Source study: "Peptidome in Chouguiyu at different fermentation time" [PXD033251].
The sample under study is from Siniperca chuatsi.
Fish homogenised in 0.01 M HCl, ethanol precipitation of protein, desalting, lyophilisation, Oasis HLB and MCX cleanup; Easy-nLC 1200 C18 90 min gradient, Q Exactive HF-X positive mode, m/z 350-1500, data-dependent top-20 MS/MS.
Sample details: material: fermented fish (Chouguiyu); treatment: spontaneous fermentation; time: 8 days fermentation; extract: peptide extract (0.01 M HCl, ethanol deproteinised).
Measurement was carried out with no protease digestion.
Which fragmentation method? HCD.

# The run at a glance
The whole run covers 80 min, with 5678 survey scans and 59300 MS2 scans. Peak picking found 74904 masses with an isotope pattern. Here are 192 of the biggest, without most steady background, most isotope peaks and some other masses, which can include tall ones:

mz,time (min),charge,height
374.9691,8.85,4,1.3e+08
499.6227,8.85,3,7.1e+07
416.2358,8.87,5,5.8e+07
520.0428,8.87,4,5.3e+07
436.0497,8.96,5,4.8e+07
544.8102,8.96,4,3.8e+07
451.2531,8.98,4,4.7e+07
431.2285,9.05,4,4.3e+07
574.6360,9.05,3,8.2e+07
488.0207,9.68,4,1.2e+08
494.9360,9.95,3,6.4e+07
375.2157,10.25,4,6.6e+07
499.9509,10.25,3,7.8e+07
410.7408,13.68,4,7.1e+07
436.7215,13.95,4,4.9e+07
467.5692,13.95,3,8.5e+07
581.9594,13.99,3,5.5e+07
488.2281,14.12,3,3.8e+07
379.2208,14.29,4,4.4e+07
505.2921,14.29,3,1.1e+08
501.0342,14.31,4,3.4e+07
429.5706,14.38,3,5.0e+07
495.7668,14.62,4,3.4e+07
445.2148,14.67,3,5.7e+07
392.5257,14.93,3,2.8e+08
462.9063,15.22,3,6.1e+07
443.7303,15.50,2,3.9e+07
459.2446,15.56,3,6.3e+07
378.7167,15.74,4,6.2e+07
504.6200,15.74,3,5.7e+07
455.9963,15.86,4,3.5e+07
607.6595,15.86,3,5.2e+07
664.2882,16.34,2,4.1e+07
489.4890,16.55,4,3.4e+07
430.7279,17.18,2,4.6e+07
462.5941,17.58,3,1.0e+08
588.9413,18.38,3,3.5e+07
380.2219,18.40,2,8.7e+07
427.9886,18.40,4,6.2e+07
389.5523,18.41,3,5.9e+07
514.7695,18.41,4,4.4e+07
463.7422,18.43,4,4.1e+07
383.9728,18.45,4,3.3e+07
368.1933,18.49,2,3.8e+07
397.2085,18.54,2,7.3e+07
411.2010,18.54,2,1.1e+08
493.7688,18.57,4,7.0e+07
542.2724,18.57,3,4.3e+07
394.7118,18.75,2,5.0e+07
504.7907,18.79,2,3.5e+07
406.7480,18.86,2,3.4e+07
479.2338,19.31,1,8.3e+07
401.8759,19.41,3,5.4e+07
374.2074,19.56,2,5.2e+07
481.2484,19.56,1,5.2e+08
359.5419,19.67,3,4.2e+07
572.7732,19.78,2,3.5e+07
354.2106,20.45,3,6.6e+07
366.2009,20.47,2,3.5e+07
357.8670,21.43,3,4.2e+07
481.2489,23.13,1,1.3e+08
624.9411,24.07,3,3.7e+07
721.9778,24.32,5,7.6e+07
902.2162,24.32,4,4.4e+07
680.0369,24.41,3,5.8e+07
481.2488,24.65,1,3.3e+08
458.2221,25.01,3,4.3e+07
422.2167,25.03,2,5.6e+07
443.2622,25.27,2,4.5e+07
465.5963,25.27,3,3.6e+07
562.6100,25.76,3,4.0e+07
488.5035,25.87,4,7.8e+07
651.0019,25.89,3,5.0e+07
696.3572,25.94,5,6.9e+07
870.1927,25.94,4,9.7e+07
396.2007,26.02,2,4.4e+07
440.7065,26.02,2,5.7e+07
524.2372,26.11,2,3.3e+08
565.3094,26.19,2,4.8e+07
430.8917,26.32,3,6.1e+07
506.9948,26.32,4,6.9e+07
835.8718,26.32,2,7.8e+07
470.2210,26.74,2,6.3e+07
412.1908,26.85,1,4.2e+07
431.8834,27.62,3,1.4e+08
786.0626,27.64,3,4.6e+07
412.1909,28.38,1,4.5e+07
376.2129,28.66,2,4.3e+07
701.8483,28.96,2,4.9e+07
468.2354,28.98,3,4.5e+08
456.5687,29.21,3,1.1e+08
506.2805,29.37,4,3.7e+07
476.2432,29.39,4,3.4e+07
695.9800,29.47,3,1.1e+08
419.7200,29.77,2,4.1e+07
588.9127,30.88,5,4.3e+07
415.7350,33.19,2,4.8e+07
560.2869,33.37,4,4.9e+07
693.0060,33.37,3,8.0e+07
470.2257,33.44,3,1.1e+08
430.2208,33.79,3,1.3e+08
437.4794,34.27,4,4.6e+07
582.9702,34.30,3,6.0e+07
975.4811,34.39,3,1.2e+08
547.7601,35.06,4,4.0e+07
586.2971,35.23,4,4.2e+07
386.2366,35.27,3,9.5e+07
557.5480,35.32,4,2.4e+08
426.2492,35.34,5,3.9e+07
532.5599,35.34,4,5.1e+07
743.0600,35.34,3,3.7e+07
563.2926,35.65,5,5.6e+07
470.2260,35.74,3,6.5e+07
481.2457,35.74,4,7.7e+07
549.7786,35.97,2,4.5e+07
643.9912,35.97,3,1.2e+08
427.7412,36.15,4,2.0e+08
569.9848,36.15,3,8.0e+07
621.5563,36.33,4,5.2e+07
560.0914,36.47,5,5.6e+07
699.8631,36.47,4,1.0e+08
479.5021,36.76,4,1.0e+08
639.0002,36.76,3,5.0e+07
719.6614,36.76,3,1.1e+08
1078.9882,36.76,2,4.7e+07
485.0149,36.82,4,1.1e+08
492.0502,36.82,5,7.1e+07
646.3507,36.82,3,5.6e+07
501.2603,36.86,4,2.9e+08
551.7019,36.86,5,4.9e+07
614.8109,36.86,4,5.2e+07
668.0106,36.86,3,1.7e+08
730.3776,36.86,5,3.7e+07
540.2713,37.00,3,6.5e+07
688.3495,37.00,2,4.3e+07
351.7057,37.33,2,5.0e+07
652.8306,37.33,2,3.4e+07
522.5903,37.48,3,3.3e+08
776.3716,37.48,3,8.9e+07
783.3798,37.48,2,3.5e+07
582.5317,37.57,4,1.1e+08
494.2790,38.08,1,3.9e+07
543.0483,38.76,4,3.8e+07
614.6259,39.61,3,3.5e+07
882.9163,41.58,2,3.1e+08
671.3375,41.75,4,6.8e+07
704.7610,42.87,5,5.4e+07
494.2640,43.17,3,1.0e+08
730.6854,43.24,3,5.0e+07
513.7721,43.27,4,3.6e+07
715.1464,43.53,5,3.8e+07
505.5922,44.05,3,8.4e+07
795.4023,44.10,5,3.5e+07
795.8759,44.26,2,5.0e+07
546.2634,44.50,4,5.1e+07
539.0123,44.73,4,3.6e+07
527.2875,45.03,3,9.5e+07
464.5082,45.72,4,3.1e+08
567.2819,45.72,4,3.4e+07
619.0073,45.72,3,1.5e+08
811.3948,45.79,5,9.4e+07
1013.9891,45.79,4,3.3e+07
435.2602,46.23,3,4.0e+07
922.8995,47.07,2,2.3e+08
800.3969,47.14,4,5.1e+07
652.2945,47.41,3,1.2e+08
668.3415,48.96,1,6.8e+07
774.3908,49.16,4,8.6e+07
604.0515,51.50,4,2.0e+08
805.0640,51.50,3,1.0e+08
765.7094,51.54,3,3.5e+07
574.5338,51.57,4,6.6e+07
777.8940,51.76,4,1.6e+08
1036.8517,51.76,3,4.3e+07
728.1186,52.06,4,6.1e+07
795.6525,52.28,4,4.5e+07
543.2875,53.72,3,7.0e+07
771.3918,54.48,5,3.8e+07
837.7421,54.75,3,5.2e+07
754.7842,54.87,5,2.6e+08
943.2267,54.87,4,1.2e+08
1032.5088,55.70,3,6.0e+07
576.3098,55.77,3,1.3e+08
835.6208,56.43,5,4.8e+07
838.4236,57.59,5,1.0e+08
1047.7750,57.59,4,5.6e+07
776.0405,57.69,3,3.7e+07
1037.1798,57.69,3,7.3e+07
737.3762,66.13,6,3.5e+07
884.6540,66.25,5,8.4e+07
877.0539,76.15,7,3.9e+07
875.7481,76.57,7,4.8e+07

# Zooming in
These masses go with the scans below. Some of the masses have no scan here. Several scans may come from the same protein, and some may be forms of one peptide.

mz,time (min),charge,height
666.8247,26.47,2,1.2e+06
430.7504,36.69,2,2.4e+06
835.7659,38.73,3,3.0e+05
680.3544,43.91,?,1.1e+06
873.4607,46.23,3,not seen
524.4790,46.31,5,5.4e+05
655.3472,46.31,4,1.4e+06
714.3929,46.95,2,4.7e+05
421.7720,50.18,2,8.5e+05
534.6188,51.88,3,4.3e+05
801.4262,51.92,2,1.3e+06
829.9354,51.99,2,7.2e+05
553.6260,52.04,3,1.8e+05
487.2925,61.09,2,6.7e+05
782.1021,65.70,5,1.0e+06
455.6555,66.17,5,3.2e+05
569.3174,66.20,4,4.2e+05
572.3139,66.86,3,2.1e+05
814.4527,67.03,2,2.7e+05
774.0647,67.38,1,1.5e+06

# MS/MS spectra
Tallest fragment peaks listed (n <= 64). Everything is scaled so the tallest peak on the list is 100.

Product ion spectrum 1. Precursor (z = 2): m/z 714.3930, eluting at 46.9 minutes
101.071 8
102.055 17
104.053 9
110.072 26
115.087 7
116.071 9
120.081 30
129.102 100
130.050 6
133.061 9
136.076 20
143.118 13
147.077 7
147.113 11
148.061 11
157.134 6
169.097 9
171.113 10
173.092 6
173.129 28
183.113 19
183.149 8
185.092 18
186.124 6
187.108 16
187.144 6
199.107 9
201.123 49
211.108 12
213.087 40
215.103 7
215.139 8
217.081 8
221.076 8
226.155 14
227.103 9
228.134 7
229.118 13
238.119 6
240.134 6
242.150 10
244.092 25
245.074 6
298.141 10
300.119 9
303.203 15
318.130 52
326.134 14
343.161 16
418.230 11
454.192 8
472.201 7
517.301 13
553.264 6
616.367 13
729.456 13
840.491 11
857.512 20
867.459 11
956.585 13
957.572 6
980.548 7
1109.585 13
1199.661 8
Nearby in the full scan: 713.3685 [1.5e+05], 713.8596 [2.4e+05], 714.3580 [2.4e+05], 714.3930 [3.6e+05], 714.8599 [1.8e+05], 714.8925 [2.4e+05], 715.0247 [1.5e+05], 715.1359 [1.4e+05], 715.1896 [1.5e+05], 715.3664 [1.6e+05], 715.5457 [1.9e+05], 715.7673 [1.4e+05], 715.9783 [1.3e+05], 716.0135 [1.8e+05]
Matched peaks:
y1 +K: 147.113
y3 +GV: 303.203
y4 +D: 418.230
y5 +V: 517.301
y6 +V: 616.367
y7 +L: 729.456
y8 +Q: 857.512
y9 +V: 956.585
y11 +DQ: 1199.661
b2 +EV: 229.118
b4 +DQ: 472.201
y1-H2O: 129.102
y8-NH3: 840.491
b2-H2O: 211.108
b3-H2O: 326.134
b4-H2O: 454.192
b5-H2O: 553.264
a1: 102.055
a2: 201.123
internal-VDQ: 343.161
immonium Q: 101.071
Top candidate: EVDQVQLVVDGVK - 99%

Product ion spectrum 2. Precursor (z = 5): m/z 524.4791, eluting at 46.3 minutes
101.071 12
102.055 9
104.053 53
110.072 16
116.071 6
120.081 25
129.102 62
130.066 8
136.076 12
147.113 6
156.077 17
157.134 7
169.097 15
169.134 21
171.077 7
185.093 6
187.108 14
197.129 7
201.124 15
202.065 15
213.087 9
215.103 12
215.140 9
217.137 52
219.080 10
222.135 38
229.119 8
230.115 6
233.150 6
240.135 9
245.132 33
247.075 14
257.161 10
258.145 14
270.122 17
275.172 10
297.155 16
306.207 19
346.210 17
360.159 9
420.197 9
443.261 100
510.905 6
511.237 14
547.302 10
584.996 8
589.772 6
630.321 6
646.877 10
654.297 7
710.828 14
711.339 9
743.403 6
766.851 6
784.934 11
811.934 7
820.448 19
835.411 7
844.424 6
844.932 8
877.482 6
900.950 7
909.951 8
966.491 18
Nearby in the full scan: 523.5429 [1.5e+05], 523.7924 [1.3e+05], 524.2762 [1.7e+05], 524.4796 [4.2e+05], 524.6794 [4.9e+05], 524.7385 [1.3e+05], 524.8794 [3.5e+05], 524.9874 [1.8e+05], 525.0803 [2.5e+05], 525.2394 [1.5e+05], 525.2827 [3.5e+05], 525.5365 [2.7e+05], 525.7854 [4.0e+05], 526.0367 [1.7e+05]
Matched peaks:
y1 +K: 147.113
y2 +Q: 275.172
y3 +A: 346.210
y4 +P: 443.261
y4(2+): 222.135
y12(2+): 630.321
b2 +LM: 245.132
b17(2+): 966.491
y1-H2O: 129.102
y2-H2O: 257.161
y2-NH3: 258.145
a2: 217.137
internal-PAQ: 297.155
internal-MVE: 360.159
immonium Q: 101.071
immonium E: 102.055
immonium M: 104.053
Top candidate: LMVEMEKKLEKGEAIDSMIPAQK - 90%

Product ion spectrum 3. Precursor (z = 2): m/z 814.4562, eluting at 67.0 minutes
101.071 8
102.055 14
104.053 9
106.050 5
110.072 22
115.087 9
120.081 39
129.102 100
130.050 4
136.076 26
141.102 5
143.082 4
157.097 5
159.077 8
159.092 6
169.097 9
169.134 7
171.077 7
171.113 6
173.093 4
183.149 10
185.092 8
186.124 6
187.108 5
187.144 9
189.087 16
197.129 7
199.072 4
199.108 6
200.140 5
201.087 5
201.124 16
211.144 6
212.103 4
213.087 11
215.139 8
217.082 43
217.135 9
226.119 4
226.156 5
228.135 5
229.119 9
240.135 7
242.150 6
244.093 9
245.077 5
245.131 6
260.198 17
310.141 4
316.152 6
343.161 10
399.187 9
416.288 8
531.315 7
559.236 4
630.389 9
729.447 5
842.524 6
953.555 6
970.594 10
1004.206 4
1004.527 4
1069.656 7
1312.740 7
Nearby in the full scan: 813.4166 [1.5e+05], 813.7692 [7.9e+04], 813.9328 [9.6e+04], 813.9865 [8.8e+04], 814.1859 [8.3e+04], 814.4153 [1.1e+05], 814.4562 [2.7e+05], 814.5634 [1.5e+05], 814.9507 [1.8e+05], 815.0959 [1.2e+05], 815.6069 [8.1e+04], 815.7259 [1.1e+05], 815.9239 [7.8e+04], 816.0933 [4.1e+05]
Matched peaks:
y2 +KL: 260.198
y4 +GV: 416.288
y5 +D: 531.315
y6 +V: 630.389
y7 +V: 729.447
y8 +L: 842.524
y9 +Q: 970.594
y10 +V: 1069.656
y12 +DQ: 1312.740
b2 +SE: 217.082
b3 +V: 316.152
b5 +DQ: 559.236
y9-NH3: 953.555
b2-H2O: 199.072
a2: 189.087
internal-VDQ: 343.161
immonium Q: 101.071
immonium E: 102.055
Top candidate: SEVDQVQLVVDGVKL - 90%

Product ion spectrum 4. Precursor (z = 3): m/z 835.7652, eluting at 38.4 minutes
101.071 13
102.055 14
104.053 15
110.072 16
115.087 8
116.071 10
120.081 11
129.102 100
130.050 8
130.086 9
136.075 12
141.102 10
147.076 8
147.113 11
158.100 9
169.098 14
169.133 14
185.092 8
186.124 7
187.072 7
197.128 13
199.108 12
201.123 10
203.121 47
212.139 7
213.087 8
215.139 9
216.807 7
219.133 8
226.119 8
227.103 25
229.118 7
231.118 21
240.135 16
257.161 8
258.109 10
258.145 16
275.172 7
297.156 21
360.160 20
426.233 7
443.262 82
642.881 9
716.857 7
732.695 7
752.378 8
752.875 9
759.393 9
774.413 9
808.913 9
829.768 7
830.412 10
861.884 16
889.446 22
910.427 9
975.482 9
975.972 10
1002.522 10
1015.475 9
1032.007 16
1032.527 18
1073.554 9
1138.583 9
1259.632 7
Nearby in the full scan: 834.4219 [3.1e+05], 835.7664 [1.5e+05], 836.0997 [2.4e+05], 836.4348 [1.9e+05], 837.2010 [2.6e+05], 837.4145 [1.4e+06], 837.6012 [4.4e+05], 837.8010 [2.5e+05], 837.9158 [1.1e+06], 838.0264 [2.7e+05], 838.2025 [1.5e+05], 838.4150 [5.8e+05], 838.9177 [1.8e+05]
Compared with scan 2, the neutral mass is about 113.09 Da lighter. The peaks in common include that scan's y1, y2 and y4.
Matched peaks:
y1 +K: 147.113
y2 +Q: 275.172
y4 +PA: 443.262
y7 +SMI: 774.413
y8 +D: 889.446
y9 +I: 1002.522
y10 +A: 1073.554
y12 +GE: 1259.632
b2 +MV: 231.118
b3 +E: 360.160
b12(2+): 716.857
b13(2+) +A: 752.378
b14(2+) +I: 808.913
b17(2+) +DSM: 975.482
b18(2+) +I: 1032.007
y1-H2O: 129.102
y1-NH3: 130.086
y2-H2O: 257.161
y2-NH3: 258.145
y4-NH3: 426.233
a2: 203.121
prec-H2O(3+): 829.768
internal-GEA: 258.109
internal-PAQ: 297.156
immonium Q: 101.071
immonium E: 102.055
immonium M: 104.053
b13(2+) iso1: 752.875
Top candidate: MVEMEKKLEKGEAIDSMIPAQK - 99%

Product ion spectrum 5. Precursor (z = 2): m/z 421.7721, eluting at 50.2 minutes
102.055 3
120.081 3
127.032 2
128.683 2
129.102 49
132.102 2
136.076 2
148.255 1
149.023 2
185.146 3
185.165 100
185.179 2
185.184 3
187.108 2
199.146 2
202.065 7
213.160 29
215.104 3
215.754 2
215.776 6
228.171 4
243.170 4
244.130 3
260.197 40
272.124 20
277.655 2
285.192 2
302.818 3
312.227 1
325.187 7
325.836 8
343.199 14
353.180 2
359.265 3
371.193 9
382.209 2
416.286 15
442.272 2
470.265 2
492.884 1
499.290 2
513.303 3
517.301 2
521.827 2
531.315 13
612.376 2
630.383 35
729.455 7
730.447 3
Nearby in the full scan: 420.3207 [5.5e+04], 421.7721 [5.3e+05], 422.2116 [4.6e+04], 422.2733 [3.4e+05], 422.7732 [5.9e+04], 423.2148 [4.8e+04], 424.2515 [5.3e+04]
Against scan 3, this peptide measures about 785.37 Da lighter. The peaks in common include scan 3's y2, y4, y5, y6 and y7.
Matched peaks:
y1 +L: 132.102
y2 +K: 260.197
y3 +V: 359.265
y4 +G: 416.286
y5 +D: 531.315
y6 +V: 630.383
y7 +V: 729.455
b2 +LV: 213.160
b3 +V: 312.227
y2-NH3: 243.170
y5-H2O: 513.303
y6-H2O: 612.376
a2: 185.165
internal-VD-CO: 187.108
internal-VV: 199.146
internal-VD: 215.104
internal-VK: 228.171
internal-VDG: 272.124
internal-GVK: 285.192
internal-VVDG: 371.193
Top candidate: LVVDGVKL - 99%

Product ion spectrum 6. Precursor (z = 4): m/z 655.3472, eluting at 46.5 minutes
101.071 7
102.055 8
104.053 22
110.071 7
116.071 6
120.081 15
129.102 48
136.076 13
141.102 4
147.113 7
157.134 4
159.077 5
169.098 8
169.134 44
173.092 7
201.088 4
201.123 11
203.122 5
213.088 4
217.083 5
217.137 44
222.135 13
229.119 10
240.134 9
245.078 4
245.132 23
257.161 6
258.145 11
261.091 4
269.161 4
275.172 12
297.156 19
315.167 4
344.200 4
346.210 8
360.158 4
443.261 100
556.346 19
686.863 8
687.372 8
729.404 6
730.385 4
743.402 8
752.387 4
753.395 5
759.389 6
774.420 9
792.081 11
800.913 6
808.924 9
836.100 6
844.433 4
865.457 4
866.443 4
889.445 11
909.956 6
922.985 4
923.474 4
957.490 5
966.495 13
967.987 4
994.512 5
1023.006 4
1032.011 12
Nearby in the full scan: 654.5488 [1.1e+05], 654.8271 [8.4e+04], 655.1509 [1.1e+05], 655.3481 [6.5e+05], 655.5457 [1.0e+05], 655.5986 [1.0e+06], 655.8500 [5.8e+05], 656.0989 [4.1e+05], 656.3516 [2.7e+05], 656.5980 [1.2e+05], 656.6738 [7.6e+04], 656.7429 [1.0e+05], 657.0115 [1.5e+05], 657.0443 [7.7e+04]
The same neutral mass as scan 2, at another charge and at about the same time. The peaks in common include that scan's b2, b17(2+), y1, y2, y3, y4 and y4(2+).
Matched peaks:
y1 +K: 147.113
y2 +Q: 275.172
y3 +A: 346.210
y4 +P: 443.261
y4(2+): 222.135
y5 +I: 556.346
y7 +SM: 774.420
y8 +D: 889.445
y21(3+): 792.081
b2 +LM: 245.132
b3 +V: 344.200
b14(2+): 808.924
b15(2+) +I: 865.457
b16(2+) +D: 922.985
b17(2+) +S: 966.495
b18(2+) +M: 1032.011
y1-H2O: 129.102
y2-H2O: 257.161
y2-NH3: 258.145
b17-H2O(2+): 957.490
b18-H2O(2+): 1023.006
a2: 217.137
internal-PA-CO: 141.102
internal-PA: 169.098
internal-EA-CO: 173.092
internal-EA: 201.088
internal-VE-CO: 201.123
internal-VE: 229.119
internal-EM: 261.091
internal-PAQ: 297.156
internal-EKG: 315.167
internal-MVE: 360.158
immonium Q: 101.071
immonium E: 102.055
immonium M: 104.053
Top candidate: LMVEMEKKLEKGEAIDSMIPAQK - 99%

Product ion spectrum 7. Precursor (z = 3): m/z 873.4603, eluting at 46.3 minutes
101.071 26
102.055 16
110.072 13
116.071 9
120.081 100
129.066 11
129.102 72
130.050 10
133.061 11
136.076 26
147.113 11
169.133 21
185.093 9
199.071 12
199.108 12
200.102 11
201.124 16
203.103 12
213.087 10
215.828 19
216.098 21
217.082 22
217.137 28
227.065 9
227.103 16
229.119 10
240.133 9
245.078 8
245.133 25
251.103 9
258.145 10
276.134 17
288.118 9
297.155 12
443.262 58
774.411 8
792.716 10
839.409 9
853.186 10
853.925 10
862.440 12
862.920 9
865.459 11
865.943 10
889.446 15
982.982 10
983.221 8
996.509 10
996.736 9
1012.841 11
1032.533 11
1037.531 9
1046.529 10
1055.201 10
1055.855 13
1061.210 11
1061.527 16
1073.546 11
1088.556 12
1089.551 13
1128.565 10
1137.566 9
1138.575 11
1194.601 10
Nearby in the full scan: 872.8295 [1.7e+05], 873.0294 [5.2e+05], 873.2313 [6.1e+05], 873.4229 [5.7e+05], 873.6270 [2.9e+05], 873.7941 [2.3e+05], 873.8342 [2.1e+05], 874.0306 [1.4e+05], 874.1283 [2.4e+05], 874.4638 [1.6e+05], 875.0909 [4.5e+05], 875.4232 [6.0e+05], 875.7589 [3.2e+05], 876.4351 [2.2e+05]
Same neutral mass as scan 2, at another charge and at about the same time. Recurring here: scan 2's b2, y1 and y4.
Matched peaks:
y1 +K: 147.113
y4 +PAQ: 443.262
y7 +SMI: 774.411
y8 +D: 889.446
b2 +LM: 245.133
b15(2+): 865.459
b19(2+): 1088.556
y1-H2O: 129.102
y2-NH3: 258.145
b20-NH3(2+): 1128.565
a2: 217.137
immonium Q: 101.071
immonium E: 102.055
Top candidate: LMVEMEKKLEKGEAIDSMIPAQK - 90%

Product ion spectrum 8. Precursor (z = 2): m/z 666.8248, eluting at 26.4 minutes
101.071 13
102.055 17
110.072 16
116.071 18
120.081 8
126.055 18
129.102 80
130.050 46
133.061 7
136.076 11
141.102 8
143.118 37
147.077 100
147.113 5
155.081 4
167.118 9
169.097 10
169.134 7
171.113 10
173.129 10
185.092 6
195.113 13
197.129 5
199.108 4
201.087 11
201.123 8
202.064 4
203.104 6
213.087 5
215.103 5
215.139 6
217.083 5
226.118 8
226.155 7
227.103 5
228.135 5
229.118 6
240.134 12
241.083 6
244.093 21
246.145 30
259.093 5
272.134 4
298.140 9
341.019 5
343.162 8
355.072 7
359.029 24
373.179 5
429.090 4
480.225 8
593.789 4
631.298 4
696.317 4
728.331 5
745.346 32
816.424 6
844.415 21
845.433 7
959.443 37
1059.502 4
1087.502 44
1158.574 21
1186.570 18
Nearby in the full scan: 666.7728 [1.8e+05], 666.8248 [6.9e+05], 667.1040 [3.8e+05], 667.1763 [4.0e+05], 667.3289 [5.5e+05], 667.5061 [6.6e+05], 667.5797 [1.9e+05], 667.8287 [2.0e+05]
Matched peaks:
y1 +Q: 147.077
y2 +V: 246.145
b2 +DR: 272.134
b7: 745.346
b7(2+): 373.179
b8 +V: 844.415
b9 +D: 959.443
b9(2+): 480.225
b10 +Q: 1087.502
b11 +V: 1186.570
b11(2+): 593.789
y1-NH3: 130.050
y2-H2O: 228.135
y2-NH3: 229.118
a8: 816.424
a10: 1059.502
a11: 1158.574
internal-VDQ: 343.162
immonium Q: 101.071
immonium E: 102.055
Top candidate: DRLGSSEVDQVQ - 99%

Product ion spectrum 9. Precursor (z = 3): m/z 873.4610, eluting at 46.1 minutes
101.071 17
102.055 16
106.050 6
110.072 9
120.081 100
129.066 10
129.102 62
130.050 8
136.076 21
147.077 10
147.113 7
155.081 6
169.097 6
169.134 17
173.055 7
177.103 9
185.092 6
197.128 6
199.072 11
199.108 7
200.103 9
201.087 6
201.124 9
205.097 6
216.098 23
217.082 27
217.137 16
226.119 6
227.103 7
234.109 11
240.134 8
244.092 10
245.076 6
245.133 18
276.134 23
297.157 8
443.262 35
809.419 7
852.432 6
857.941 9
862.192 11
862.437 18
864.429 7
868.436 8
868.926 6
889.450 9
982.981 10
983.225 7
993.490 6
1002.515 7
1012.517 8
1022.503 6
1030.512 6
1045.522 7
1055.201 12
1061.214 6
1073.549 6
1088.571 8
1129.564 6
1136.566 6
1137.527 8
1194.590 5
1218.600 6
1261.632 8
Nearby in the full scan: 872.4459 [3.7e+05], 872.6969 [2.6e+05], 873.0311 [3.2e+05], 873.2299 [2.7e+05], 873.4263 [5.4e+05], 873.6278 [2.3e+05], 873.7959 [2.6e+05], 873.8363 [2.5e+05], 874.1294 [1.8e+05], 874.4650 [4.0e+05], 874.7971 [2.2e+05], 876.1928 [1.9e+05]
The same neutral mass as scan 6, in a different charge state and at about the same time. Shared peaks include that scan's b2, y1, y4 and y8.
Matched peaks:
y1 +K: 147.113
y4 +PAQ: 443.262
y8: 889.450
y9 +I: 1002.515
y10 +A: 1073.549
b2 +LM: 245.133
b19(2+): 1088.571
y1-H2O: 129.102
y20-NH3(2+): 1129.564
a2: 217.137
immonium Q: 101.071
immonium E: 102.055
Top candidate: LMVEMEKKLEKGEAIDSMIPAQK - 90%

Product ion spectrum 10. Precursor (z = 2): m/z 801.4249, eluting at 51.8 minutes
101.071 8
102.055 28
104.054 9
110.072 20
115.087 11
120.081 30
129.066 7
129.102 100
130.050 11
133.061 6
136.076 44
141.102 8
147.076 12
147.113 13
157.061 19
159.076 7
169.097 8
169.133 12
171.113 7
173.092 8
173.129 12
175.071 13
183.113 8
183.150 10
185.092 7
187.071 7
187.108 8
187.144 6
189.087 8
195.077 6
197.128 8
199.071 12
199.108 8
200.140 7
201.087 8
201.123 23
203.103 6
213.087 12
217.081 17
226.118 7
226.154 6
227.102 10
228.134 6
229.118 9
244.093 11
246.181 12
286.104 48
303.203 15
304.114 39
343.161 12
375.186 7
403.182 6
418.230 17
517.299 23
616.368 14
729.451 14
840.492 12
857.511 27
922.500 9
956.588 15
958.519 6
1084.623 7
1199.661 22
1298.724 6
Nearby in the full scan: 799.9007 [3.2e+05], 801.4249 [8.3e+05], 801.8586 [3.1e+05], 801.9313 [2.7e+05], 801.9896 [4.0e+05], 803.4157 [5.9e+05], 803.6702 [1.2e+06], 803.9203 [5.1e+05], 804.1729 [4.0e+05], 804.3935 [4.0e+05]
Against scan 1, this peptide measures about 174.06 Da heavier. Shared peaks include that scan's y1, y3, y4, y5, y6, y7, y8 and y11. Moved by the same mass: that scan's b2 to 403.182 (b4 here).
Matched peaks:
y1 +K: 147.113
y2 +V: 246.181
y3 +G: 303.203
y4 +D: 418.230
y5 +V: 517.299
y6 +V: 616.368
y7 +L: 729.451
y8 +Q: 857.511
y11 +DQV: 1199.661
y12 +V: 1298.724
b2 +SS: 175.071
b3 +E: 304.114
b4 +V: 403.182
y1-H2O: 129.102
b2-H2O: 157.061
b3-H2O: 286.104
a2: 147.076
a4: 375.186
internal-VDQ: 343.161
immonium Q: 101.071
immonium E: 102.055
Top candidate: SSEVDQVQLVVDGVK - 99%

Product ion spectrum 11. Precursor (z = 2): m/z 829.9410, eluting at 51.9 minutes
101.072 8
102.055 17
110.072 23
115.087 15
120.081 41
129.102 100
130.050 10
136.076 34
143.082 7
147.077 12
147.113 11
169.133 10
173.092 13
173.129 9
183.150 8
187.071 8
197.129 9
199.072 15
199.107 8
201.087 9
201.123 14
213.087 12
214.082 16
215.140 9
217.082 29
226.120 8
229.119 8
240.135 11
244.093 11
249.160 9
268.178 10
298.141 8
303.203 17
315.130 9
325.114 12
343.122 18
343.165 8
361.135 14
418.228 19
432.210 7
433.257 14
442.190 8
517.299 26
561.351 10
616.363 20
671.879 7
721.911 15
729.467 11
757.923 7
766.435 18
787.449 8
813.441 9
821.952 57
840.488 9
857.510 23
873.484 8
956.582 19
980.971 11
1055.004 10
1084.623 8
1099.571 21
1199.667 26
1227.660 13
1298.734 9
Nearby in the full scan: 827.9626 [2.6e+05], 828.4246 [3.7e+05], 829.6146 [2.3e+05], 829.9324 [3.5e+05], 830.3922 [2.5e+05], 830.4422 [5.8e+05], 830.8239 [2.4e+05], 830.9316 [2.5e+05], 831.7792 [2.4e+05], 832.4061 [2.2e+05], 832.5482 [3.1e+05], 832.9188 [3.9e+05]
Against scan 10, the neutral mass is about 57.03 Da heavier. Recurring here: scan 10's y1, y3, y4, y5, y6, y8, y11 and y12.
Matched peaks:
y1 +K: 147.113
y3 +GV: 303.203
y4 +D: 418.228
y5 +V: 517.299
y6 +V: 616.363
y8 +QL: 857.510
y9 +V: 956.582
y10 +Q: 1084.623
y11 +D: 1199.667
y12 +V: 1298.734
b4: 361.135
y1-H2O: 129.102
y8-NH3: 840.488
b3-H2O: 214.082
b4-H2O: 343.122
b5-H2O: 442.190
immonium Q: 101.072
immonium E: 102.055
Top candidate: GSSEVDQVQLVVDGVK - 90%

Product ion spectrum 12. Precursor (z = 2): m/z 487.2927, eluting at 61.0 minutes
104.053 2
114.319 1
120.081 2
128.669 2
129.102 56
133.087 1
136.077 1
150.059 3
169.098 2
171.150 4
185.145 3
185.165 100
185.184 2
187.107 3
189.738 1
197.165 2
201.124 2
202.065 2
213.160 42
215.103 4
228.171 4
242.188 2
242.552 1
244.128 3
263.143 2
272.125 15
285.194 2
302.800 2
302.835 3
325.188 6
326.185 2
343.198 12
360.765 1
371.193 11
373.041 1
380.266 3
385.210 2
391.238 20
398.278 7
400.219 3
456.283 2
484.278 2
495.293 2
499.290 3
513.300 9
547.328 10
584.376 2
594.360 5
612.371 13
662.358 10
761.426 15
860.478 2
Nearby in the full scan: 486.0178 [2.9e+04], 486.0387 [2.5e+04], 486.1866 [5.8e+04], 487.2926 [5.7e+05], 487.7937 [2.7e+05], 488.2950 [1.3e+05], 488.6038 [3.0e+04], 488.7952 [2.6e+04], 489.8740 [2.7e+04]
Against scan 5, the neutral mass is about 131.04 Da heavier. Recurring here: that scan's b2. Moved by the same mass: that scan's y1 to 263.143 (y2 here), y2 to 391.238 (y3 here), y4 to 547.328 (y5 here), y5 to 662.358 (y6 here), y6 to 761.426 (y7 here).
Matched peaks:
y1 +M: 150.059
y2 +L: 263.143
y3 +K: 391.238
y5 +GV: 547.328
y6 +D: 662.358
y7 +V: 761.426
b2 +LV: 213.160
b5 +VDG: 484.278
a2: 185.165
a5: 456.283
internal-VD-CO: 187.107
internal-VD: 215.103
internal-VK: 228.171
internal-KL: 242.188
internal-VDG: 272.125
internal-GVK: 285.194
internal-VVDG: 371.193
internal-GVKL: 398.278
internal-DGVK: 400.219
immonium M: 104.053
Top candidate: LVVDGVKLM - 99%

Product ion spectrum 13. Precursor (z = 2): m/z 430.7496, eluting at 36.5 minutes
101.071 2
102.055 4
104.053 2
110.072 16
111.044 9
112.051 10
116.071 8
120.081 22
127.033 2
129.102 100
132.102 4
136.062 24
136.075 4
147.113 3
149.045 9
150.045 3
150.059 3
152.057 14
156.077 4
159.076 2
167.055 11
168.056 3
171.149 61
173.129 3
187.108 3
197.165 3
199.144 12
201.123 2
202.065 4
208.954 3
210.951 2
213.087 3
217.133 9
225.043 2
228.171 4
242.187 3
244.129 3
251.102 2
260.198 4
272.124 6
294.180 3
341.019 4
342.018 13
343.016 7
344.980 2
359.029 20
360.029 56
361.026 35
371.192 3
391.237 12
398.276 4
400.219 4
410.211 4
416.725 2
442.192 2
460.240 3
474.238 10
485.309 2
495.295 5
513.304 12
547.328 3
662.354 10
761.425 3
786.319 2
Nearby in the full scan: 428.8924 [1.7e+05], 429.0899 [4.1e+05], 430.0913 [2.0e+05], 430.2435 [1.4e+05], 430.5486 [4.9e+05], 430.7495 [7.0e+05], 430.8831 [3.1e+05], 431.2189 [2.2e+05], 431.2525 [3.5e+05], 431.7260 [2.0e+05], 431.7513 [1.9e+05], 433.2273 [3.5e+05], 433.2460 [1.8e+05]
Against scan 12, the neutral mass is about 113.09 Da lighter. Recurring here: that scan's y1, y3, y5, y6 and y7. Moved by the same mass: that scan's b5 to 371.192 (b4 here).
Matched peaks:
y1 +M: 150.059
y3 +KL: 391.237
y5 +GV: 547.328
y6 +D: 662.354
y7 +V: 761.425
b2 +VV: 199.144
b4 +DG: 371.192
a2: 171.149
immonium M: 104.053
Top candidate: VVDGVKLM - 99%

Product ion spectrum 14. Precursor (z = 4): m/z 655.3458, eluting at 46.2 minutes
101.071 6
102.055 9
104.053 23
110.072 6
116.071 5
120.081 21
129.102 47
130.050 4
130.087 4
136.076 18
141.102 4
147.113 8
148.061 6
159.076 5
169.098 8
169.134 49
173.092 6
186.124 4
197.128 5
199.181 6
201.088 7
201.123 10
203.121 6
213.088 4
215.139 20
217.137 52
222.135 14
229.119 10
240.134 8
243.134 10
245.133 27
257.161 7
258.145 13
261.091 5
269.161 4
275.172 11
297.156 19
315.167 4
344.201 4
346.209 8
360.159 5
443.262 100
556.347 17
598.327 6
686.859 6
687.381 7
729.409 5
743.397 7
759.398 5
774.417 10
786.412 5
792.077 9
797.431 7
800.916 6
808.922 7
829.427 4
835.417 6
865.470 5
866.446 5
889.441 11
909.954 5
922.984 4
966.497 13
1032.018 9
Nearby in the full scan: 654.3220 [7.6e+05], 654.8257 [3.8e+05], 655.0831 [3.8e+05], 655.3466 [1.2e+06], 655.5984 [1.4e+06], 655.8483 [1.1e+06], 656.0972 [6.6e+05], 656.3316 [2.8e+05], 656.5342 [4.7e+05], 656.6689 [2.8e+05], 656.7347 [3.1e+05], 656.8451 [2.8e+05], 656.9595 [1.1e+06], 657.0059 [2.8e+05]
Same neutral mass as scan 7, at another charge and at about the same time. The peaks in common include scan 7's b2, b15(2+), y1, y4, y7 and y8.
Matched peaks:
y1 +K: 147.113
y2 +Q: 275.172
y3 +A: 346.209
y4 +P: 443.262
y4(2+): 222.135
y5 +I: 556.347
y6 +M: 687.381
y7 +S: 774.417
y8 +D: 889.441
y21(3+): 792.077
b2 +LM: 245.133
b3 +V: 344.201
b14(2+): 808.922
b15(2+) +I: 865.470
b16(2+) +D: 922.984
b17(2+) +S: 966.497
b18(2+) +M: 1032.018
y1-H2O: 129.102
y1-NH3: 130.087
y2-H2O: 257.161
y2-NH3: 258.145
a2: 217.137
internal-PA-CO: 141.102
internal-PA: 169.098
internal-EA-CO: 173.092
internal-KG: 186.124
internal-EA: 201.088
internal-VE-CO: 201.123
internal-LE-CO: 215.139
internal-VE: 229.119
internal-LE: 243.134
internal-EM: 261.091
internal-PAQ: 297.156
internal-EKG: 315.167
internal-MVE: 360.159
immonium Q: 101.071
immonium E: 102.055
immonium M: 104.053
Top candidate: LMVEMEKKLEKGEAIDSMIPAQK - 99%

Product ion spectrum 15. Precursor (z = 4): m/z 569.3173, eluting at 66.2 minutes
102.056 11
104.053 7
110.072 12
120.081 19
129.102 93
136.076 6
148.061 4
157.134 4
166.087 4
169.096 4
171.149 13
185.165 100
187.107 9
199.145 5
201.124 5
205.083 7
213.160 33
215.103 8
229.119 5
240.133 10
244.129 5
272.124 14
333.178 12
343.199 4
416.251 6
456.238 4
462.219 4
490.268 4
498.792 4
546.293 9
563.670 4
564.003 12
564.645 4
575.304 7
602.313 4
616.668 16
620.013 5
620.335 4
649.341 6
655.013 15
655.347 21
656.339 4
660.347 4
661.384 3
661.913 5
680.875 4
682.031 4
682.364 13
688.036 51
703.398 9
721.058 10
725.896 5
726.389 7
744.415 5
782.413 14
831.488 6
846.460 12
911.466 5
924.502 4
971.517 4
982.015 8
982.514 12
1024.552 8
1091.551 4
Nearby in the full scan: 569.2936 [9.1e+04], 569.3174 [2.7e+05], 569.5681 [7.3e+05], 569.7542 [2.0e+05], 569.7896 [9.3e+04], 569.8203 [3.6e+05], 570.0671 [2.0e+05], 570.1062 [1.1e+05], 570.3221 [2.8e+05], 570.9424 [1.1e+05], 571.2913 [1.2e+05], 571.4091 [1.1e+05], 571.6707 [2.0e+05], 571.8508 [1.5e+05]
Matched peaks:
y1 +E: 148.061
y2 +G: 205.083
y3 +K: 333.178
y4 +E: 462.219
y5 +L: 575.304
y6 +K: 703.398
y7 +K: 831.488
y7(2+): 416.251
y9(2+) +ME: 546.293
y11(2+) +VE: 660.347
y13(2+) +LM: 782.413
y14(2+) +K: 846.460
y14(3+): 564.645
y16(2+) +GV: 924.502
y16(3+): 616.668
y17(2+) +D: 982.015
y17(3+): 655.013
y18(3+) +V: 688.036
y19(3+) +V: 721.058
b2 +LV: 213.160
y6-H2O(2+): 343.199
b12-NH3(2+): 649.341
a2: 185.165
internal-VV-CO: 171.149
internal-VD-CO: 187.107
internal-VV: 199.145
internal-VE-CO: 201.124
internal-VD: 215.103
internal-VE: 229.119
internal-VDG: 272.124
immonium E: 102.056
immonium M: 104.053
y17(3+) iso1: 655.347
y17(2+) iso1: 982.514
Top candidate: LVVDGVKLMVEMEKKLEKGE - 99%

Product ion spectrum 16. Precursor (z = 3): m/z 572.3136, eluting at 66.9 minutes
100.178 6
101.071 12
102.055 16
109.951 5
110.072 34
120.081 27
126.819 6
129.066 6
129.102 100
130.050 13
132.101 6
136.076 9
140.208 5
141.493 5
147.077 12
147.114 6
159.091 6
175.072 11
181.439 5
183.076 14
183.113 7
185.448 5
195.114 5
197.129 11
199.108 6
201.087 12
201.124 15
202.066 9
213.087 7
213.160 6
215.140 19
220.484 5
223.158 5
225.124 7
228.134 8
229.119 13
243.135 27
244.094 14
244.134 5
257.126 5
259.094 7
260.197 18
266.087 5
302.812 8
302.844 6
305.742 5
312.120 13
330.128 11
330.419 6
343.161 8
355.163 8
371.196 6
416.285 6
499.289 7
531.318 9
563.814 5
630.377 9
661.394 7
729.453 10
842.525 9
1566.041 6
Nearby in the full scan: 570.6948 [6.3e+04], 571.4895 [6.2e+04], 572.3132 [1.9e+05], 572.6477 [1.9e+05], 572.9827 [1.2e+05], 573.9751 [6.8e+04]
Compared with scan 3, the neutral mass is about 87.02 Da heavier. Recurring here: scan 3's y2, y4, y5, y6, y7 and y8.
Matched peaks:
y1 +L: 132.101
y2 +K: 260.197
y4 +GV: 416.285
y5 +D: 531.318
y6 +V: 630.377
y7 +V: 729.453
y8 +L: 842.525
b2 +SS: 175.072
a2: 147.077
immonium Q: 101.071
immonium E: 102.055
Top candidate: SSEVDQVQLVVDGVKL - 90%

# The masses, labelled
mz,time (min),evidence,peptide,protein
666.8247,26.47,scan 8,DRLGSSEVDQVQ,creatine kinase (C7ASM1)
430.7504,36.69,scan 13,VVDGVKLM,creatine kinase (C7ASM1)
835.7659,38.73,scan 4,MVEMEKKLEKGEAIDSMIPAQK,creatine kinase (C7ASM1)
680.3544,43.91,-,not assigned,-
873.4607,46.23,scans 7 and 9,LMVEMEKKLEKGEAIDSMIPAQK,creatine kinase (C7ASM1)
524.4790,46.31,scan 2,LMVEMEKKLEKGEAIDSMIPAQK,creatine kinase (C7ASM1)
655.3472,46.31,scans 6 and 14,LMVEMEKKLEKGEAIDSMIPAQK,creatine kinase (C7ASM1)
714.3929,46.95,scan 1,EVDQVQLVVDGVK,creatine kinase (C7ASM1)
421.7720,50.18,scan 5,LVVDGVKL,creatine kinase (C7ASM1)
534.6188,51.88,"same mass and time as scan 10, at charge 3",SSEVDQVQLVVDGVK,creatine kinase (C7ASM1)
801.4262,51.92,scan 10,SSEVDQVQLVVDGVK,creatine kinase (C7ASM1)
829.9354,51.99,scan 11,GSSEVDQVQLVVDGVK,creatine kinase (C7ASM1)
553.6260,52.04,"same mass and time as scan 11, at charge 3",GSSEVDQVQLVVDGVK,creatine kinase (C7ASM1)
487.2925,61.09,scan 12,LVVDGVKLM,creatine kinase (C7ASM1)
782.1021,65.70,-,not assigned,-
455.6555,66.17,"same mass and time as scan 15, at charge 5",LVVDGVKLMVEMEKKLEKGE,creatine kinase (C7ASM1)
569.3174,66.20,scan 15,LVVDGVKLMVEMEKKLEKGE,creatine kinase (C7ASM1)
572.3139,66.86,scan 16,SSEVDQVQLVVDGVKL,creatine kinase (C7ASM1)
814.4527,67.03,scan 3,SEVDQVQLVVDGVKL,creatine kinase (C7ASM1)
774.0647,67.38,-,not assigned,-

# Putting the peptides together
- Scans 1, 2, 3, 4, 5, 6, 7, 8, 9, 10, 11, 12, 13, 14, 15 and 16: 12 peptides of creatine kinase (C7ASM1, Siniperca chuatsi). These scans cover residues 340-381 of its 381 residues.